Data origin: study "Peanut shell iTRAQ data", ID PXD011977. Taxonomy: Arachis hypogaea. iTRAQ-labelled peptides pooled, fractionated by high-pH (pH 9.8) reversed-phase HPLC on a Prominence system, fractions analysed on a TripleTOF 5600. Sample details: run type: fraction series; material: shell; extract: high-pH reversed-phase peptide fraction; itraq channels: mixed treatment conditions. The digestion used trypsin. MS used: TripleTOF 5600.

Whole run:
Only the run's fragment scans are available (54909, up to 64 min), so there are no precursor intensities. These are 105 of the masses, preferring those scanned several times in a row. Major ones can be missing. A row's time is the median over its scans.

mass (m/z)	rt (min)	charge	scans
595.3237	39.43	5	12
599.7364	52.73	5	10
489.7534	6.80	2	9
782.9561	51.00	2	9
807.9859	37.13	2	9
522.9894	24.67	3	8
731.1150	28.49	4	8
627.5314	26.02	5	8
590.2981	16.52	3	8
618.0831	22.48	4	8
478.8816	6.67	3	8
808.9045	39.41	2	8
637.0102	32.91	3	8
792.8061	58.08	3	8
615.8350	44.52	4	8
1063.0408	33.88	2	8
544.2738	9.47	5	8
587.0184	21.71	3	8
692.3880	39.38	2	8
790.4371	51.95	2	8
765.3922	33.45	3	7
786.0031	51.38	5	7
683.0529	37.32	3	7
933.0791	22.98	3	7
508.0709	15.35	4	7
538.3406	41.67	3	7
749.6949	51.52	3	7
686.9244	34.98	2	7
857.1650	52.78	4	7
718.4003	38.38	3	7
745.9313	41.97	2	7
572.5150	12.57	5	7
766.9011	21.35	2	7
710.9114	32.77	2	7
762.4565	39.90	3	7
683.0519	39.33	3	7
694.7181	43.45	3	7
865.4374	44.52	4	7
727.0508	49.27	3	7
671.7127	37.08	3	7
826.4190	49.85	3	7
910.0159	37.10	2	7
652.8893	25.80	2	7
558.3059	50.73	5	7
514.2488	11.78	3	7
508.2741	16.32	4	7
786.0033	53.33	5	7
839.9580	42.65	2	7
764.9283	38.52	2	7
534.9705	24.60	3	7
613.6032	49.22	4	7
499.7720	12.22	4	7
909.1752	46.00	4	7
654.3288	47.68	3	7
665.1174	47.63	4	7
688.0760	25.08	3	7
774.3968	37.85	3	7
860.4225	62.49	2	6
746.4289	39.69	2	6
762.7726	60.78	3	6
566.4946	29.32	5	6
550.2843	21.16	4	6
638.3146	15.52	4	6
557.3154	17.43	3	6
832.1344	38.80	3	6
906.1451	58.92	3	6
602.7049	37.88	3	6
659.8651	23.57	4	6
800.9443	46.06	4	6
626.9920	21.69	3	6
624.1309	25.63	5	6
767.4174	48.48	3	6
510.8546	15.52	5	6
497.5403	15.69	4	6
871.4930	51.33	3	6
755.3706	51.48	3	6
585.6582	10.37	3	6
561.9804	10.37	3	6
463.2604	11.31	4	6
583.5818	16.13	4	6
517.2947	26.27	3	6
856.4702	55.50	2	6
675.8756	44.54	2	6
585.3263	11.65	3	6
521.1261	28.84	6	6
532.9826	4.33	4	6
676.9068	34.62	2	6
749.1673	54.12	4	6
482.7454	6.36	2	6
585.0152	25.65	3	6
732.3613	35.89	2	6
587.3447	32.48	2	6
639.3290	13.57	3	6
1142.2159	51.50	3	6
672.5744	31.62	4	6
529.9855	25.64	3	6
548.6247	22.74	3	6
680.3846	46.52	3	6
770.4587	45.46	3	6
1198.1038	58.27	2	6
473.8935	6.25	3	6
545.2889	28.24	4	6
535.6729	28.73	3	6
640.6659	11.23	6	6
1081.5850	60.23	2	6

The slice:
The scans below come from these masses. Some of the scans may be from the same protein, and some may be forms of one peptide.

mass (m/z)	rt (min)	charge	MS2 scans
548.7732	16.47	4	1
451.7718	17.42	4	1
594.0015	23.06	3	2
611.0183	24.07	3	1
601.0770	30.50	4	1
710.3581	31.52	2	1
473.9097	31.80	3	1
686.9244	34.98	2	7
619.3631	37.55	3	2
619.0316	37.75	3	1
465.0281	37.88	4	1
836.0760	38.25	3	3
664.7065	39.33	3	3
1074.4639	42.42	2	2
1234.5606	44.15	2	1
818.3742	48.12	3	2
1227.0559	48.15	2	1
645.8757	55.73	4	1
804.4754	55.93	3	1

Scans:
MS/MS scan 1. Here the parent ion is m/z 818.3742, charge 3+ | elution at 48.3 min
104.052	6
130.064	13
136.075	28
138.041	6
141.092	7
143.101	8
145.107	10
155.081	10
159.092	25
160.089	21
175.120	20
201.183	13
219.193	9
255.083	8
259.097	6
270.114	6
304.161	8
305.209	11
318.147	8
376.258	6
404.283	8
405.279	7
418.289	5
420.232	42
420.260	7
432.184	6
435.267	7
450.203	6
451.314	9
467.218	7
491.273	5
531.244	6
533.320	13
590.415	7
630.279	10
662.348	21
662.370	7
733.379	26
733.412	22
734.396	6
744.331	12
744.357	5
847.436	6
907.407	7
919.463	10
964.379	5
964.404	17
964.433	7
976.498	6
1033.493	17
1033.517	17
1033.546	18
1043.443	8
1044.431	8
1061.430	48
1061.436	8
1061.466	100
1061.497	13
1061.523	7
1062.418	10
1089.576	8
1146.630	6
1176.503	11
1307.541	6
Explained peaks: 175.120 (y1+); 304.161 (y2+); 467.218 (y3+); 630.279 (y4+); 744.331 (y5+); 907.407 (y6+); 964.404 (y7+); 1061.466 (y8+); 531.244 (y8++); 1176.503 (y9+); 1307.541 (y10+); 420.232 (b1+); 533.320 (b2+); 662.370 (b3+); 733.412 (b4+); 976.498 (b6+); 1033.517 (b7+); 1146.630 (b8+); 450.203 (y3-NH3+); 1043.443 (y8-H2O+); 1044.431 (y8-NH3+); 155.081 (internal PG); 318.147 (internal PGY); 432.184 (internal PGYN); 104.052 (M immonium); 136.075 (Y immonium); 159.092 (W immonium)
Likeliest peptide: (itraq8)-N(deam)LEAWGGLMDPGYNYYER
Certainty: 99%
Not ruled out: none

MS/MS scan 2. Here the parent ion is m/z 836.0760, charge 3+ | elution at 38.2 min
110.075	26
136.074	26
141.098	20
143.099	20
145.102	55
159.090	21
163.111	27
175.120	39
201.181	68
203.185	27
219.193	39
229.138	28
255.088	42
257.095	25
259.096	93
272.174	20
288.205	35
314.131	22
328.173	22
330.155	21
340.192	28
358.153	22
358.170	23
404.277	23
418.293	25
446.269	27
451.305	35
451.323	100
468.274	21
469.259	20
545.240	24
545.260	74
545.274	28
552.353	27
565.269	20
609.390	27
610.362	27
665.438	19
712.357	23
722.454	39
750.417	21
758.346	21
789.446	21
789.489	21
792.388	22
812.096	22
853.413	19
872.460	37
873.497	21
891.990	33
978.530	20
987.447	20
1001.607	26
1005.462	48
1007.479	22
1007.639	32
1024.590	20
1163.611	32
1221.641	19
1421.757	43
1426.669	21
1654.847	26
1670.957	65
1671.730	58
Explained peaks: nothing assigned
Likeliest peptide: no confident match

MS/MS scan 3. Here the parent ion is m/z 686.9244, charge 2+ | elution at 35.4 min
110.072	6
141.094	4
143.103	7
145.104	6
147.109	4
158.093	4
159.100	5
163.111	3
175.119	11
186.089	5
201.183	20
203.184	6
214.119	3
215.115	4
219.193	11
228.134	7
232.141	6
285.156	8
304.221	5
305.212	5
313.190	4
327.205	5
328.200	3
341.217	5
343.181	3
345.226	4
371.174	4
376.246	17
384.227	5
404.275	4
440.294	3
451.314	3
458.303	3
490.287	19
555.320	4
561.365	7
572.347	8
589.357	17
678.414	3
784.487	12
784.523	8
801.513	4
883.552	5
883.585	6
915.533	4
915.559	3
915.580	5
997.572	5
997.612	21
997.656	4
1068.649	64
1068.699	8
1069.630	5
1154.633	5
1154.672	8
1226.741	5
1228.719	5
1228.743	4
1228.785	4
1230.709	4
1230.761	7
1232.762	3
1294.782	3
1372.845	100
Explained peaks: 175.119 (y1+); 232.141 (y2+); 345.226 (y3+); 458.303 (y4+); 572.347 (y5+); 883.585 (y8+); 997.612 (y9+); 376.246 (b1+); 490.287 (b2+); 589.357 (b3+); 801.513 (b5+); 915.559 (b6+); 158.093 (y1-NH3+); 215.115 (y2-NH3+); 328.200 (y3-NH3+); 440.294 (y4-H2O+); 555.320 (y5-NH3+); 784.487 (b5-NH3+); 561.365 (a3+); 678.414 (precursor-NH3++); 327.205 (internal VIN); 341.217 (internal INL); 305.212 (whole tag)
Likeliest peptide: (itraq8)-ANVVINLIGR
Certainty: 99%
Not ruled out: none

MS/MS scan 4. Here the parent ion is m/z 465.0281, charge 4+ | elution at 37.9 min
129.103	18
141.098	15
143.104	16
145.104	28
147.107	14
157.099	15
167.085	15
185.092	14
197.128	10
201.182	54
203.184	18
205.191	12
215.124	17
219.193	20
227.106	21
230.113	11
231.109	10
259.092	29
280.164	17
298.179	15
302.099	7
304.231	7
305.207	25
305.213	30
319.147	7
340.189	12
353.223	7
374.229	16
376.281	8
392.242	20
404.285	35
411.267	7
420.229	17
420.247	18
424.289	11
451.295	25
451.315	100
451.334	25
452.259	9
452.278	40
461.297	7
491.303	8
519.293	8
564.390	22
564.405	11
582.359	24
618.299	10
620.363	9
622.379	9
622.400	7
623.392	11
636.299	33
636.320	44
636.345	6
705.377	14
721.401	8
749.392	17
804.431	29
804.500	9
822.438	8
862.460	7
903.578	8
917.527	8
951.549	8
Explained peaks: 451.315 (y1+); 392.242 (b1+); 491.303 (b2+); 620.363 (b3+); 721.401 (b4+); 822.438 (b5+); 452.278 (y6-NH3++); 804.431 (b5-H2O+); 917.527 (b6-H2O+)
Likeliest peptide: (itraq8)-SVETTLAELGVK(itraq8) as its M+2 isotope
Certainty: 99%
Not ruled out: none

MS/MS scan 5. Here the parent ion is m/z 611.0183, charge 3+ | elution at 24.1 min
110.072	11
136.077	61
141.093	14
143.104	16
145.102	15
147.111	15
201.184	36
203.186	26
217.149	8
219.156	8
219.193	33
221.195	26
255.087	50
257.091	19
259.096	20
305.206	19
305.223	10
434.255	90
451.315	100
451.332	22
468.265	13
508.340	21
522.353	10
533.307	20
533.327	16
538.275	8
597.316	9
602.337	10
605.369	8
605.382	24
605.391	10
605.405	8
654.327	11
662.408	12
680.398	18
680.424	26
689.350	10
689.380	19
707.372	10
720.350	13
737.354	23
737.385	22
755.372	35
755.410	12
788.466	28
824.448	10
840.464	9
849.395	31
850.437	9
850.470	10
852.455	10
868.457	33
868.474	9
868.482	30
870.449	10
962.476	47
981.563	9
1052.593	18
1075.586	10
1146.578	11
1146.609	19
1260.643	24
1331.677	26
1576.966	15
Explained peaks: 451.315 (y1+); 522.353 (y2+); 680.424 (y4+); 434.255 (b1+); 597.316 (b2+); 868.474 (b5+); 981.563 (b6+); 1052.593 (b7+); 605.391 (y3-H2O+); 662.408 (y4-H2O+); 737.385 (b4-H2O+); 850.470 (b5-H2O+); 136.077 (Y immonium)
Likeliest peptide: (itraq8)-EYGTLLAVGTAK(itraq8)
Certainty: 90%
Not ruled out: none

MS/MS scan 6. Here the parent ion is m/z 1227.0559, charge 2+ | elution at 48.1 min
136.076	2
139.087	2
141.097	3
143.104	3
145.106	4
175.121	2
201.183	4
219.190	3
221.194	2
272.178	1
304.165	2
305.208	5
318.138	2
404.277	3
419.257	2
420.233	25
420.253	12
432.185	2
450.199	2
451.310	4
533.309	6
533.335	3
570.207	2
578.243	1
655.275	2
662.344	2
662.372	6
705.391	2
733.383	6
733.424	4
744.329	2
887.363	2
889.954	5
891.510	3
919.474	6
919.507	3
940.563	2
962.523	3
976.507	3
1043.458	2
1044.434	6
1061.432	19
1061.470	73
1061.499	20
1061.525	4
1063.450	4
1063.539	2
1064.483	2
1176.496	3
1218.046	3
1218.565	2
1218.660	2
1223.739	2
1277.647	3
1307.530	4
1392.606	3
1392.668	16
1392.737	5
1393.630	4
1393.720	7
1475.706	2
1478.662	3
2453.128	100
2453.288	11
Same neutral mass as scan 1, in a different charge state and at about the same time. Recurring here: that scan's b3+, b6+, y1+, y2+, y5+, y8+, y9+ and y10+.
Explained peaks: 175.121 (y1+); 304.165 (y2+); 744.329 (y5+); 1061.470 (y8+); 1176.496 (y9+); 1307.530 (y10+); 420.233 (b1+); 662.372 (b3+); 919.474 (b5+); 976.507 (b6+); 1277.647 (b9+); 1392.668 (b10+); 450.199 (y3-NH3+); 1043.458 (y8-H2O+); 1044.434 (y8-NH3+); 1218.046 (precursor-H2O++); 1218.565 (precursor-NH3++); 2453.128 (precursor+); 432.185 (internal PGYN); 136.076 (Y immonium)
Likeliest peptide: (itraq8)-N(deam)LEAWGGLMDPGYNYYER
Certainty: 98%
Not ruled out: none

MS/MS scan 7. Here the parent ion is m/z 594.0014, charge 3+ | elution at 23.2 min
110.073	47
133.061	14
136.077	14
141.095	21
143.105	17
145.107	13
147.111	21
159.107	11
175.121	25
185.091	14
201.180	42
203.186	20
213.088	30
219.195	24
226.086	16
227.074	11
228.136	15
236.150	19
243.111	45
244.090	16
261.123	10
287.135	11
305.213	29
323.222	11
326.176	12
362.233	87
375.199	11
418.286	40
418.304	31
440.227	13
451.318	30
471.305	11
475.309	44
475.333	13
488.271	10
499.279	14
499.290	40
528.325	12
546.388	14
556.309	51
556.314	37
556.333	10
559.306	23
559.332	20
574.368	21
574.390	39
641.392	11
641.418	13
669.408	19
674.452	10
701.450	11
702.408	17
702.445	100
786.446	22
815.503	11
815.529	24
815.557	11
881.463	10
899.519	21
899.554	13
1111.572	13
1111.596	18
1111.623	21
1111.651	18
Explained peaks: 175.121 (y1+); 375.199 (y3+); 786.446 (y7+); 899.519 (y8+); 1111.623 (y10+); 556.309 (y10++); 362.233 (b1+); 499.290 (b2+); 556.314 (b3+); 669.408 (b4+); 881.463 (b6+); 287.135 (y2-NH3+); 499.279 (y9-NH3++); 471.305 (a2+); 528.325 (a3+); 110.073 (H immonium); 305.213 (whole tag)
Likeliest peptide: (itraq8)-GHGIPDLNLAIAER
Certainty: 99%
Not ruled out: none

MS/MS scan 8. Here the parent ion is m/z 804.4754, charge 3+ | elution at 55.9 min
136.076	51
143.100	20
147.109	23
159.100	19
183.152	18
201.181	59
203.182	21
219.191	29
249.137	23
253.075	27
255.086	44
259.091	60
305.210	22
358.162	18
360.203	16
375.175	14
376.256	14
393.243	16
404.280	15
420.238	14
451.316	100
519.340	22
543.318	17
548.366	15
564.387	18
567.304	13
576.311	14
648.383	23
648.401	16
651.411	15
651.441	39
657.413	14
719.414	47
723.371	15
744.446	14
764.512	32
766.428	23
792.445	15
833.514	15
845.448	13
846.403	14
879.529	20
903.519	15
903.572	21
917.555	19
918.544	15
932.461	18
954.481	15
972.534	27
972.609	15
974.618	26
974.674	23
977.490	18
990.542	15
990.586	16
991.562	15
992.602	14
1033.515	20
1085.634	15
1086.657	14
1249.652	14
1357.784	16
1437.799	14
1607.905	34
Explained peaks: 451.316 (y1+); 651.441 (y3+); 764.512 (y4+); 974.674 (y6+); 519.340 (b2+); 648.383 (b3+); 719.414 (b4+); 990.586 (b7+); 1437.799 (b11+); 1085.634 (b8-H2O+); 136.076 (Y immonium); 305.210 (whole tag)
Likeliest peptide: (itraq8)-TIEALASLYGNPILSLK(itraq8)
Certainty: 99%
Not ruled out: none

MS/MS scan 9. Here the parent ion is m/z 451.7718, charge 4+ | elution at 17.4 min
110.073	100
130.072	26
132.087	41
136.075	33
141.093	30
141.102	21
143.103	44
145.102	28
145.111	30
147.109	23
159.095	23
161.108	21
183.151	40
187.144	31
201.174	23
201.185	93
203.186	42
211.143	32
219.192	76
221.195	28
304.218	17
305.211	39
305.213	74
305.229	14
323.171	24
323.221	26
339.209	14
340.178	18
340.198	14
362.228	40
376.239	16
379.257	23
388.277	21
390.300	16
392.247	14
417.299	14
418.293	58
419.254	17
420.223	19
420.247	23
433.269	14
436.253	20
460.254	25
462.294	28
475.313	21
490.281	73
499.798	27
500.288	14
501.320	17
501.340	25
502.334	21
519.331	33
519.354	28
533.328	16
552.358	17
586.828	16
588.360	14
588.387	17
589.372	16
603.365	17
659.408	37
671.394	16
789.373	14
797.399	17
Explained peaks: 588.387 (y2+); 659.408 (y3+); 499.798 (y6++); 586.828 (y8++); 418.293 (b1+); 519.354 (b2+); 501.340 (b2-H2O+); 390.300 (a1+); 110.073 (H immonium); 305.211 (whole tag)
Likeliest peptide: (itraq8)-LTISSPLEAHK(itraq8)
Certainty: 98%
Not ruled out: none

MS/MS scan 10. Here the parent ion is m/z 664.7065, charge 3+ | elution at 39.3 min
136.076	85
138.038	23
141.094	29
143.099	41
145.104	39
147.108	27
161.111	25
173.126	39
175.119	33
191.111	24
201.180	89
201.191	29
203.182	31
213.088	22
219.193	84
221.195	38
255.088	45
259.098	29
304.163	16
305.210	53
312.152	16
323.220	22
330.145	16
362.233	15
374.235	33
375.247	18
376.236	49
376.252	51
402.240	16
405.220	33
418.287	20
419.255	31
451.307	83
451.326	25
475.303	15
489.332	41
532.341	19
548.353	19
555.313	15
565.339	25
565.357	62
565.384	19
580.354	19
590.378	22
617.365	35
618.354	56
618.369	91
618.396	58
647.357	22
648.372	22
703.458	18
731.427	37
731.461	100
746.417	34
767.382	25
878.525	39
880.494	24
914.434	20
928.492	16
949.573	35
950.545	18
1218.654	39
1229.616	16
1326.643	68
Explained peaks: 451.326 (y1+); 565.357 (y2+); 880.494 (y5+); 376.252 (b1+); 489.332 (b2+); 618.369 (b3+); 731.461 (b4+); 878.525 (b5+); 949.573 (b6+); 374.235 (y4-H2O++); 590.378 (a3+); 136.076 (Y immonium); 305.210 (whole tag)
Likeliest peptide: (itraq8)-AIELFAYDTVNK(itraq8)
Certainty: 99%
Not ruled out: none

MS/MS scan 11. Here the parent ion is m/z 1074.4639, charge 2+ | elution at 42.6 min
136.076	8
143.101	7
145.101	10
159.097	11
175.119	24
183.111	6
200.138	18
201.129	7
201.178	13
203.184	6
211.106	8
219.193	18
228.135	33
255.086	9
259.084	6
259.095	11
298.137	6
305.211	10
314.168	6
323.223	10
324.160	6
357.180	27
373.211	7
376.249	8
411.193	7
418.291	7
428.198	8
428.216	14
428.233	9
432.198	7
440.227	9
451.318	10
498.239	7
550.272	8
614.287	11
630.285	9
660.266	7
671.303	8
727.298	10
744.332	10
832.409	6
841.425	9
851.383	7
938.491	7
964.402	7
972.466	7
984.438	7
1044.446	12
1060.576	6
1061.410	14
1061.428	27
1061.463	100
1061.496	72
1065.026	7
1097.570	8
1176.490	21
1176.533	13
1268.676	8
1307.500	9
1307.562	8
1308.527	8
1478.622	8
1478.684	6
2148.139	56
Relative to scan 6, this peptide measures about 305.18 Da lighter. Shared peaks include that scan's y1+, y5+, y8+ and y9+. Moved by the same mass: that scan's b3+ to 357.180, b5+ to 614.287, b9+ to 972.466.
Explained peaks: 175.119 (y1+); 630.285 (y4+); 744.332 (y5+); 964.402 (y7+); 1061.463 (y8+); 1176.490 (y9+); 1307.562 (y10+); 228.135 (b2+); 357.180 (b3+); 428.216 (b4+); 614.287 (b5+); 671.303 (b6+); 841.425 (b8+); 972.466 (b9+); 727.298 (y5-NH3+); 1044.446 (y8-NH3+); 211.106 (b2-NH3+); 411.193 (b4-NH3+); 200.138 (a2+); 136.076 (Y immonium)
Likeliest peptide: NLEAWGGLMDPGYNYYER
Certainty: 99%
Not ruled out: none

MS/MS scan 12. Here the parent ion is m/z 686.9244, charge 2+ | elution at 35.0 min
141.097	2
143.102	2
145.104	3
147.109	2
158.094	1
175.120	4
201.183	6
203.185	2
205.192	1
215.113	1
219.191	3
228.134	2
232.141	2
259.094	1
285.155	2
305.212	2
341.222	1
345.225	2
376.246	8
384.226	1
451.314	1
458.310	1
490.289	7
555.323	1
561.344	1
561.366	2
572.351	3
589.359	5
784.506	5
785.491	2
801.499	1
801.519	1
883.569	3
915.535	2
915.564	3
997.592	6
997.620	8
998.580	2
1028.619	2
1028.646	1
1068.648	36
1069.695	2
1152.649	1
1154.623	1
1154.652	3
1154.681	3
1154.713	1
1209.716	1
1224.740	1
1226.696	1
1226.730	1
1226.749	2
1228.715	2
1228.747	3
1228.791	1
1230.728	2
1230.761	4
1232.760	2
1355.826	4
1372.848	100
The same precursor as scan 3 and at about the same time. Recurring here: that scan's b6+, y1+, y2+, y3+, y4+, y5+, y8+ and y9+.
Explained peaks: 175.120 (y1+); 232.141 (y2+); 345.225 (y3+); 458.310 (y4+); 572.351 (y5+); 784.506 (y7+); 883.569 (y8+); 997.620 (y9+); 376.246 (b1+); 490.289 (b2+); 589.359 (b3+); 801.519 (b5+); 915.564 (b6+); 1028.646 (b7+); 158.094 (y1-NH3+); 215.113 (y2-NH3+); 555.323 (y5-NH3+); 561.366 (a3+); 341.222 (internal INL); 305.212 (whole tag)
Likeliest peptide: (itraq8)-ANVVINLIGR
Certainty: 99%
Not ruled out: none

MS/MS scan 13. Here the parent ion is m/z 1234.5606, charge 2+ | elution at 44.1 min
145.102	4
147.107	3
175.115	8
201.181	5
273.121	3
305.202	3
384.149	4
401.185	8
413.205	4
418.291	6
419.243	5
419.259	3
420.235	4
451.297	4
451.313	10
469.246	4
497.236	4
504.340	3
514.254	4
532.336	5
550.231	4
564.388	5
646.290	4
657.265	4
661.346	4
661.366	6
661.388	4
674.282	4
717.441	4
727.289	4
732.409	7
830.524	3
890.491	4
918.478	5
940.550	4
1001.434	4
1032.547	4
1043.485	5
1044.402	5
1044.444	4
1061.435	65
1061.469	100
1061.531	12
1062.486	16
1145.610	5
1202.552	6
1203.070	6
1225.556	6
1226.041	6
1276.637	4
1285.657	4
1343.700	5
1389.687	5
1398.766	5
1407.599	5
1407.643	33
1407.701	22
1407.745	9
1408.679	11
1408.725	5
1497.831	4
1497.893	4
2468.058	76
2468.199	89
Explained peaks: 1061.469 (y8+); 419.259 (b1+); 532.336 (b2+); 661.388 (b3+); 732.409 (b4+); 1032.547 (b7+); 1145.610 (b8+); 1407.701 (b10+); 1044.444 (y8-NH3+); 1343.700 (b10-CH4SO+); 1389.687 (b10-H2O+); 504.340 (a2+); 1225.556 (precursor-H2O++); 1226.041 (precursor-NH3++)
Likeliest peptide: (itraq8)-NLEAWGGLM(ox)DPGYNYYER
Certainty: 90%
Not ruled out: none

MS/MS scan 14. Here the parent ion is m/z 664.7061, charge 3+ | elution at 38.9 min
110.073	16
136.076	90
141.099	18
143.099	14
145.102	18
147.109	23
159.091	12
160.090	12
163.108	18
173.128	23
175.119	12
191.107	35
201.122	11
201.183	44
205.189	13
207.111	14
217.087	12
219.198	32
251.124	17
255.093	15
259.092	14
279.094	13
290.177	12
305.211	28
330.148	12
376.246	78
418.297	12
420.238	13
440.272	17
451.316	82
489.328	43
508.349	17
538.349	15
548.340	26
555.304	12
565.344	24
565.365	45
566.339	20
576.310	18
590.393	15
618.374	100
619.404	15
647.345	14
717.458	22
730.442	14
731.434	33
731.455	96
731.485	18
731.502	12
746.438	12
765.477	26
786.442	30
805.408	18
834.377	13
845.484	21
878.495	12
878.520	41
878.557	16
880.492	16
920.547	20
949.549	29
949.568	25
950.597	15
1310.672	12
The same precursor as scan 10 and at about the same time. Shared peaks include scan 10's b2+, b3+, b4+, b5+, b6+, y1+, y2+ and y5+.
Explained peaks: 451.316 (y1+); 565.365 (y2+); 765.477 (y4+); 880.492 (y5+); 376.246 (b1+); 489.328 (b2+); 618.374 (b3+); 731.455 (b4+); 878.520 (b5+); 949.568 (b6+); 548.340 (y2-NH3+); 1310.672 (b9-H2O+); 173.128 (internal TV-CO); 201.122 (internal TV); 279.094 (internal YD); 136.076 (Y immonium); 305.211 (whole tag)
Likeliest peptide: (itraq8)-AIELFAYDTVNK(itraq8)
Certainty: 99%
Not ruled out: none

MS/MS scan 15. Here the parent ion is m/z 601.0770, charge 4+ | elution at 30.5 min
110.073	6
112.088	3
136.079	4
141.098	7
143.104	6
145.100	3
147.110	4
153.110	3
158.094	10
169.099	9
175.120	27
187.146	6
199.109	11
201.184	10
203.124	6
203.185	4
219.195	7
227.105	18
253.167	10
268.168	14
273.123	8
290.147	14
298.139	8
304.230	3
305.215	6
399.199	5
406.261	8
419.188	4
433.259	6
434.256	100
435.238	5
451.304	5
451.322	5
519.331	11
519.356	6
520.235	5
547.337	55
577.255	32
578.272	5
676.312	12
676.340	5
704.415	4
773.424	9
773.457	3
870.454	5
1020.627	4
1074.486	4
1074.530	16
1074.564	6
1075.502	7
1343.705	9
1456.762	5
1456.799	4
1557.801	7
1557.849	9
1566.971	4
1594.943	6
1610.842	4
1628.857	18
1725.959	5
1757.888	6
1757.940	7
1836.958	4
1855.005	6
Explained peaks: 175.120 (y1+); 290.147 (y2+); 419.188 (y3+); 520.235 (y4+); 577.255 (y5+); 1074.530 (y10+); 1343.705 (y12+); 1456.799 (y13+); 1557.849 (y14+); 1628.857 (y15+); 1757.940 (y16+); 1855.005 (y17+); 434.256 (b1+); 547.337 (b2+); 773.424 (b4+); 1594.943 (b12+); 1725.959 (b13+); 158.094 (y1-NH3+); 273.123 (y2-NH3+); 1610.842 (y15-H2O+); 870.454 (y16-H2O++); 1836.958 (y17-H2O+); 704.415 (b10-NH3++); 406.261 (a1+); 298.139 (internal PEA); 112.088 (R-NH3 immonium); 305.215 (whole tag)
Likeliest peptide: (itraq8)-ELPEATILRPAVMVGTEDR
Certainty: 99%
Not ruled out: none

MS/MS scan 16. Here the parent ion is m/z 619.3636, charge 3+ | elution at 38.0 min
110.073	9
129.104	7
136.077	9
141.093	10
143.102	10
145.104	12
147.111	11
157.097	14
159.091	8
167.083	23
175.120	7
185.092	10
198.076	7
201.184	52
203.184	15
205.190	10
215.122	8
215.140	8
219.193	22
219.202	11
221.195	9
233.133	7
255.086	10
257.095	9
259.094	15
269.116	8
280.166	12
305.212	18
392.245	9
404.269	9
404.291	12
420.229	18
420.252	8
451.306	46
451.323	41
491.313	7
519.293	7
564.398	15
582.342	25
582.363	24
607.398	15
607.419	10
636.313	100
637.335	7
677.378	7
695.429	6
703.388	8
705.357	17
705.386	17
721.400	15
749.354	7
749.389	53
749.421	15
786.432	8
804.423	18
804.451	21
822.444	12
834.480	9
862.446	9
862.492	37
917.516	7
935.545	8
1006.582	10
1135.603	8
Explained peaks: 451.323 (y1+); 607.398 (y3+); 392.245 (b1+); 491.313 (b2+); 721.400 (b4+); 822.444 (b5+); 935.545 (b6+); 1006.582 (b7+); 1135.603 (b8+); 703.388 (b4-H2O+); 804.451 (b5-H2O+); 917.516 (b6-H2O+); 305.212 (whole tag)
Likeliest peptide: (itraq8)-SVETTLAELGVK(itraq8) as its M+1 isotope
Certainty: 99%
Not ruled out: none

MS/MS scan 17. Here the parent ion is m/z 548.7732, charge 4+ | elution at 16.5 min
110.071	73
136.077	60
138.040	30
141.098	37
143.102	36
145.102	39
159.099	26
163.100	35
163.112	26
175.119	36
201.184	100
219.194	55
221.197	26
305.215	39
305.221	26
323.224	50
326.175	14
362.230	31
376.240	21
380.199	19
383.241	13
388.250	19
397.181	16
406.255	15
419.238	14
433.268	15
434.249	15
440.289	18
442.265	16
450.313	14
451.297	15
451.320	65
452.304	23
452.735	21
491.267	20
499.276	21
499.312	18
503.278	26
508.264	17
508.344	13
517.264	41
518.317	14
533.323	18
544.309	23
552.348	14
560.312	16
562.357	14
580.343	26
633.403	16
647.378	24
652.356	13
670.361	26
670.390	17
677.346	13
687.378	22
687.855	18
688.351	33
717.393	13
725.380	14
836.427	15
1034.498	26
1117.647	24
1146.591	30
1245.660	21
Explained peaks: 175.119 (y1+); 687.378 (y6+); 376.240 (b1+); 452.735 (b5++); 517.264 (b6++); 1146.591 (b7+); 1245.660 (b8+); 687.855 (b9++); 670.361 (y6-NH3+); 508.264 (b6-H2O++)
Likeliest peptide: (itraq8)-AQREDEIVEMQGEVVR
Certainty: 30%
Not ruled out: none

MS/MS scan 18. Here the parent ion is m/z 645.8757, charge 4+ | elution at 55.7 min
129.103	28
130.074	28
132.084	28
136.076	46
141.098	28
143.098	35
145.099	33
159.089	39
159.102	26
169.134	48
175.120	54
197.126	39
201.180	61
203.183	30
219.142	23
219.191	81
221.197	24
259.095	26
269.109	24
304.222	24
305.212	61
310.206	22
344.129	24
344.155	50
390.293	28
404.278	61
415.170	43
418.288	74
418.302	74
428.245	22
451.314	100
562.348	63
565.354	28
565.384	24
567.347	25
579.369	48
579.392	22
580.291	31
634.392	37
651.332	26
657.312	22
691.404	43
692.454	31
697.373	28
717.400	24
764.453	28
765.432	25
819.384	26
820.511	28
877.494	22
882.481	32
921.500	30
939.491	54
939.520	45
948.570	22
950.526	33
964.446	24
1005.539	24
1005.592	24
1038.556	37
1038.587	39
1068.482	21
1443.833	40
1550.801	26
Explained peaks: 451.314 (y1+); 579.369 (y2+); 692.454 (y3+); 820.511 (y4+); 948.570 (y5+); 1443.833 (y9+); 418.302 (b1+); 565.354 (b2+); 882.481 (b5+); 939.520 (b6+); 1038.587 (b7+); 562.348 (y2-NH3+); 634.392 (b3-H2O+); 921.500 (b6-H2O+); 390.293 (a1+); 159.089 (W immonium); 305.212 (whole tag)
Likeliest peptide: (itraq8)-IFSTEGVVPVLWQQLQK(itraq8)
Certainty: 99%
Not ruled out: none

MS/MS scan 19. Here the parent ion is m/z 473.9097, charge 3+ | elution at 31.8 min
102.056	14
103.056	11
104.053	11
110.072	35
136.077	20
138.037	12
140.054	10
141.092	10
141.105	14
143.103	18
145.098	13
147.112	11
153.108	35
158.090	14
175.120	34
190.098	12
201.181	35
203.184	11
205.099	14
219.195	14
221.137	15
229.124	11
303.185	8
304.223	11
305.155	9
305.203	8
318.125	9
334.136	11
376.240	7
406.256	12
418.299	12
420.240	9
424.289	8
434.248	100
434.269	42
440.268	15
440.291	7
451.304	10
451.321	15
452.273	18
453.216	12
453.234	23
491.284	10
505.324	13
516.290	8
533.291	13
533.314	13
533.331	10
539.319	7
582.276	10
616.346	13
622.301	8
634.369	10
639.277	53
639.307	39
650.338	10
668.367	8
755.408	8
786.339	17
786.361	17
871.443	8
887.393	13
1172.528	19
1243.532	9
Explained peaks: 175.120 (y1+); 453.234 (y3+); 582.276 (y4+); 786.361 (y6+); 887.393 (y7+); 434.248 (b1+); 533.331 (b2+); 634.369 (b3+); 158.090 (y1-NH3+); 305.155 (y2-NH3+); 406.256 (a1+); 505.324 (a2+); 102.056 (E immonium); 104.053 (M immonium)
Likeliest peptide: (itraq8)-EVTFGEMFR
Certainty: 98%
Not ruled out: none

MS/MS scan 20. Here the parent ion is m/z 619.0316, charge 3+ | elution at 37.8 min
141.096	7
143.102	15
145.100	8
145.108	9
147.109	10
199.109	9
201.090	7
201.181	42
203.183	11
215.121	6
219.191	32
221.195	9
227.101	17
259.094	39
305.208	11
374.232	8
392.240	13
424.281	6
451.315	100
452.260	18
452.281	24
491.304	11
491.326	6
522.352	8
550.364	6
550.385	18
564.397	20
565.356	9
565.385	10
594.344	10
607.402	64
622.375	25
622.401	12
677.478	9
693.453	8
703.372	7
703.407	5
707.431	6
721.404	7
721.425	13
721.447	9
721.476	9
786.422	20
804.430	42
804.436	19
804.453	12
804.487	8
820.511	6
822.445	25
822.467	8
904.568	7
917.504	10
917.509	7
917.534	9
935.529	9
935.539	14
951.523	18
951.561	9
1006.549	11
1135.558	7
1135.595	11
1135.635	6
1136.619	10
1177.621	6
Explained peaks: 451.315 (y1+); 550.385 (y2+); 607.402 (y3+); 392.240 (b1+); 491.304 (b2+); 721.404 (b4+); 822.445 (b5+); 935.539 (b6+); 1006.549 (b7+); 1135.595 (b8+); 452.281 (y6-NH3++); 804.436 (b5-H2O+); 917.534 (b6-H2O+); 305.208 (whole tag)
Likeliest peptide: (itraq8)-SVETTLAELGVK(itraq8)
Certainty: 99%
Not ruled out: none

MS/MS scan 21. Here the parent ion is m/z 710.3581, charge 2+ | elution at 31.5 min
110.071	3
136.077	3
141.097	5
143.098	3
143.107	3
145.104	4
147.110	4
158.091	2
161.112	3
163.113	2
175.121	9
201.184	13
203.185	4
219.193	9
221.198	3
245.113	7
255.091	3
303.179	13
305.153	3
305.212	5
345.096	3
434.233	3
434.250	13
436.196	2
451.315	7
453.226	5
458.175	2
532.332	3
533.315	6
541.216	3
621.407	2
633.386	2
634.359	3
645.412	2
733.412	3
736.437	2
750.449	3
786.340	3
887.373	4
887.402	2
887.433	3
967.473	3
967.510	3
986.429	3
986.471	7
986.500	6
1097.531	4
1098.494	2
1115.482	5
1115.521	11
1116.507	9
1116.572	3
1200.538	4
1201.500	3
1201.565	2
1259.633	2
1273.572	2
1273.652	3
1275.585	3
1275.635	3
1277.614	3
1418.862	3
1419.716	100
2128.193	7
Same neutral mass as scan 19, at another charge and at about the same time. The peaks in common include scan 19's b1+, b3+, y1+, y3+ and y7+.
Explained peaks: 175.121 (y1+); 453.226 (y3+); 887.402 (y7+); 986.471 (y8+); 434.250 (b1+); 533.315 (b2+); 634.359 (b3+); 967.510 (b6+); 158.091 (y1-NH3+); 305.153 (y2-NH3+); 436.196 (y3-NH3+); 1419.716 (precursor+); 305.212 (whole tag)
Likeliest peptide: (itraq8)-EVTFGEMFR
Certainty: 90%
Not ruled out: none

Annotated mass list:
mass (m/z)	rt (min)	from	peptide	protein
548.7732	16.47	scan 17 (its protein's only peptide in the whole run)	(itraq8)-AQREDEIVEMQGEVVR (only a guess)	Uncharacterized protein (A0A444XLV8), if the peptide is right (rests on one peptide)
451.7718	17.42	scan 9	(itraq8)-LTISSPLEAHK(itraq8)	Splicing factor 3B subunit (A0A445BDU9)
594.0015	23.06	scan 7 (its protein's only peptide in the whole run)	(itraq8)-GHGIPDLNLAIAER	Aminotransferase class I/classII large domain-containing protein (A0A445BT26) (rests on one peptide)
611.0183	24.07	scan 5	(itraq8)-EYGTLLAVGTAK(itraq8)	Splicing factor 3B subunit (A0A445BDU9)
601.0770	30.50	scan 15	(itraq8)-ELPEATILRPAVMVGTEDR	NAD-dependent epimerase/dehydratase domain-containing protein (A0A445AFH3)
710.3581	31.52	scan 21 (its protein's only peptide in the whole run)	(itraq8)-EVTFGEMFR	Major facilitator superfamily (MFS) profile domain-containing protein (A0A445E2E2) (rests on one peptide)
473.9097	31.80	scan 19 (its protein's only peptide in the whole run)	(itraq8)-EVTFGEMFR	Major facilitator superfamily (MFS) profile domain-containing protein (A0A445E2E2) (rests on one peptide)
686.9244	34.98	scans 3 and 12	(itraq8)-ANVVINLIGR	NAD-dependent epimerase/dehydratase domain-containing protein (A0A445AFH3)
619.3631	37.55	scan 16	(itraq8)-SVETTLAELGVK(itraq8) as its M+1 isotope	SNU114 homolog (A0A445EN56)
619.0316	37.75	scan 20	(itraq8)-SVETTLAELGVK(itraq8)	SNU114 homolog (A0A445EN56)
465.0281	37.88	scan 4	(itraq8)-SVETTLAELGVK(itraq8) as its M+2 isotope	SNU114 homolog (A0A445EN56)
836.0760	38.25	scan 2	unknown	-
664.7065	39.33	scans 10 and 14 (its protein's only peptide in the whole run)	(itraq8)-AIELFAYDTVNK(itraq8)	Adenine nucleotide transporter (A0A445CW57) (rests on one peptide)
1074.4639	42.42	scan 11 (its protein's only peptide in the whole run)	NLEAWGGLMDPGYNYYER	PLAT domain-containing protein (A0A445B8Z9) (rests on one peptide)
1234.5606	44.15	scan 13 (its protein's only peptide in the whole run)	(itraq8)-NLEAWGGLM(ox)DPGYNYYER	PLAT domain-containing protein (A0A445B8Z9) (rests on one peptide)
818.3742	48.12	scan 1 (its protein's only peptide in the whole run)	(itraq8)-N(deam)LEAWGGLMDPGYNYYER	PLAT domain-containing protein (A0A445B8Z9) (rests on one peptide)
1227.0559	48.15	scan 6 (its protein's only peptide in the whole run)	(itraq8)-N(deam)LEAWGGLMDPGYNYYER	PLAT domain-containing protein (A0A445B8Z9) (rests on one peptide)
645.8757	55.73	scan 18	(itraq8)-IFSTEGVVPVLWQQLQK(itraq8)	C2 domain-containing protein (A0A444ZXD0)
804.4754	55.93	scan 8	(itraq8)-TIEALASLYGNPILSLK(itraq8)	C2 domain-containing protein (A0A444ZXD0)

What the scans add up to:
- Scans 3, 12 and 15: 2 peptides of NAD-dependent epimerase/dehydratase domain-containing protein (Ahy_B02g058827, A0A445AFH3). These scans cover residues 133-142 and 205-223 of its 397 residues.
- Scans 5 and 9: 2 peptides of Splicing factor 3B subunit (Ahy_A09g041801, A0A445BDU9). These scans cover residues 151-161 and 897-908 of its 1214 residues.
- Scans 8 and 18: 2 peptides of C2 domain-containing protein (Ahy_B03g063448, A0A444ZXD0). These scans cover residues 252-268 and 496-512 of its 2230 residues.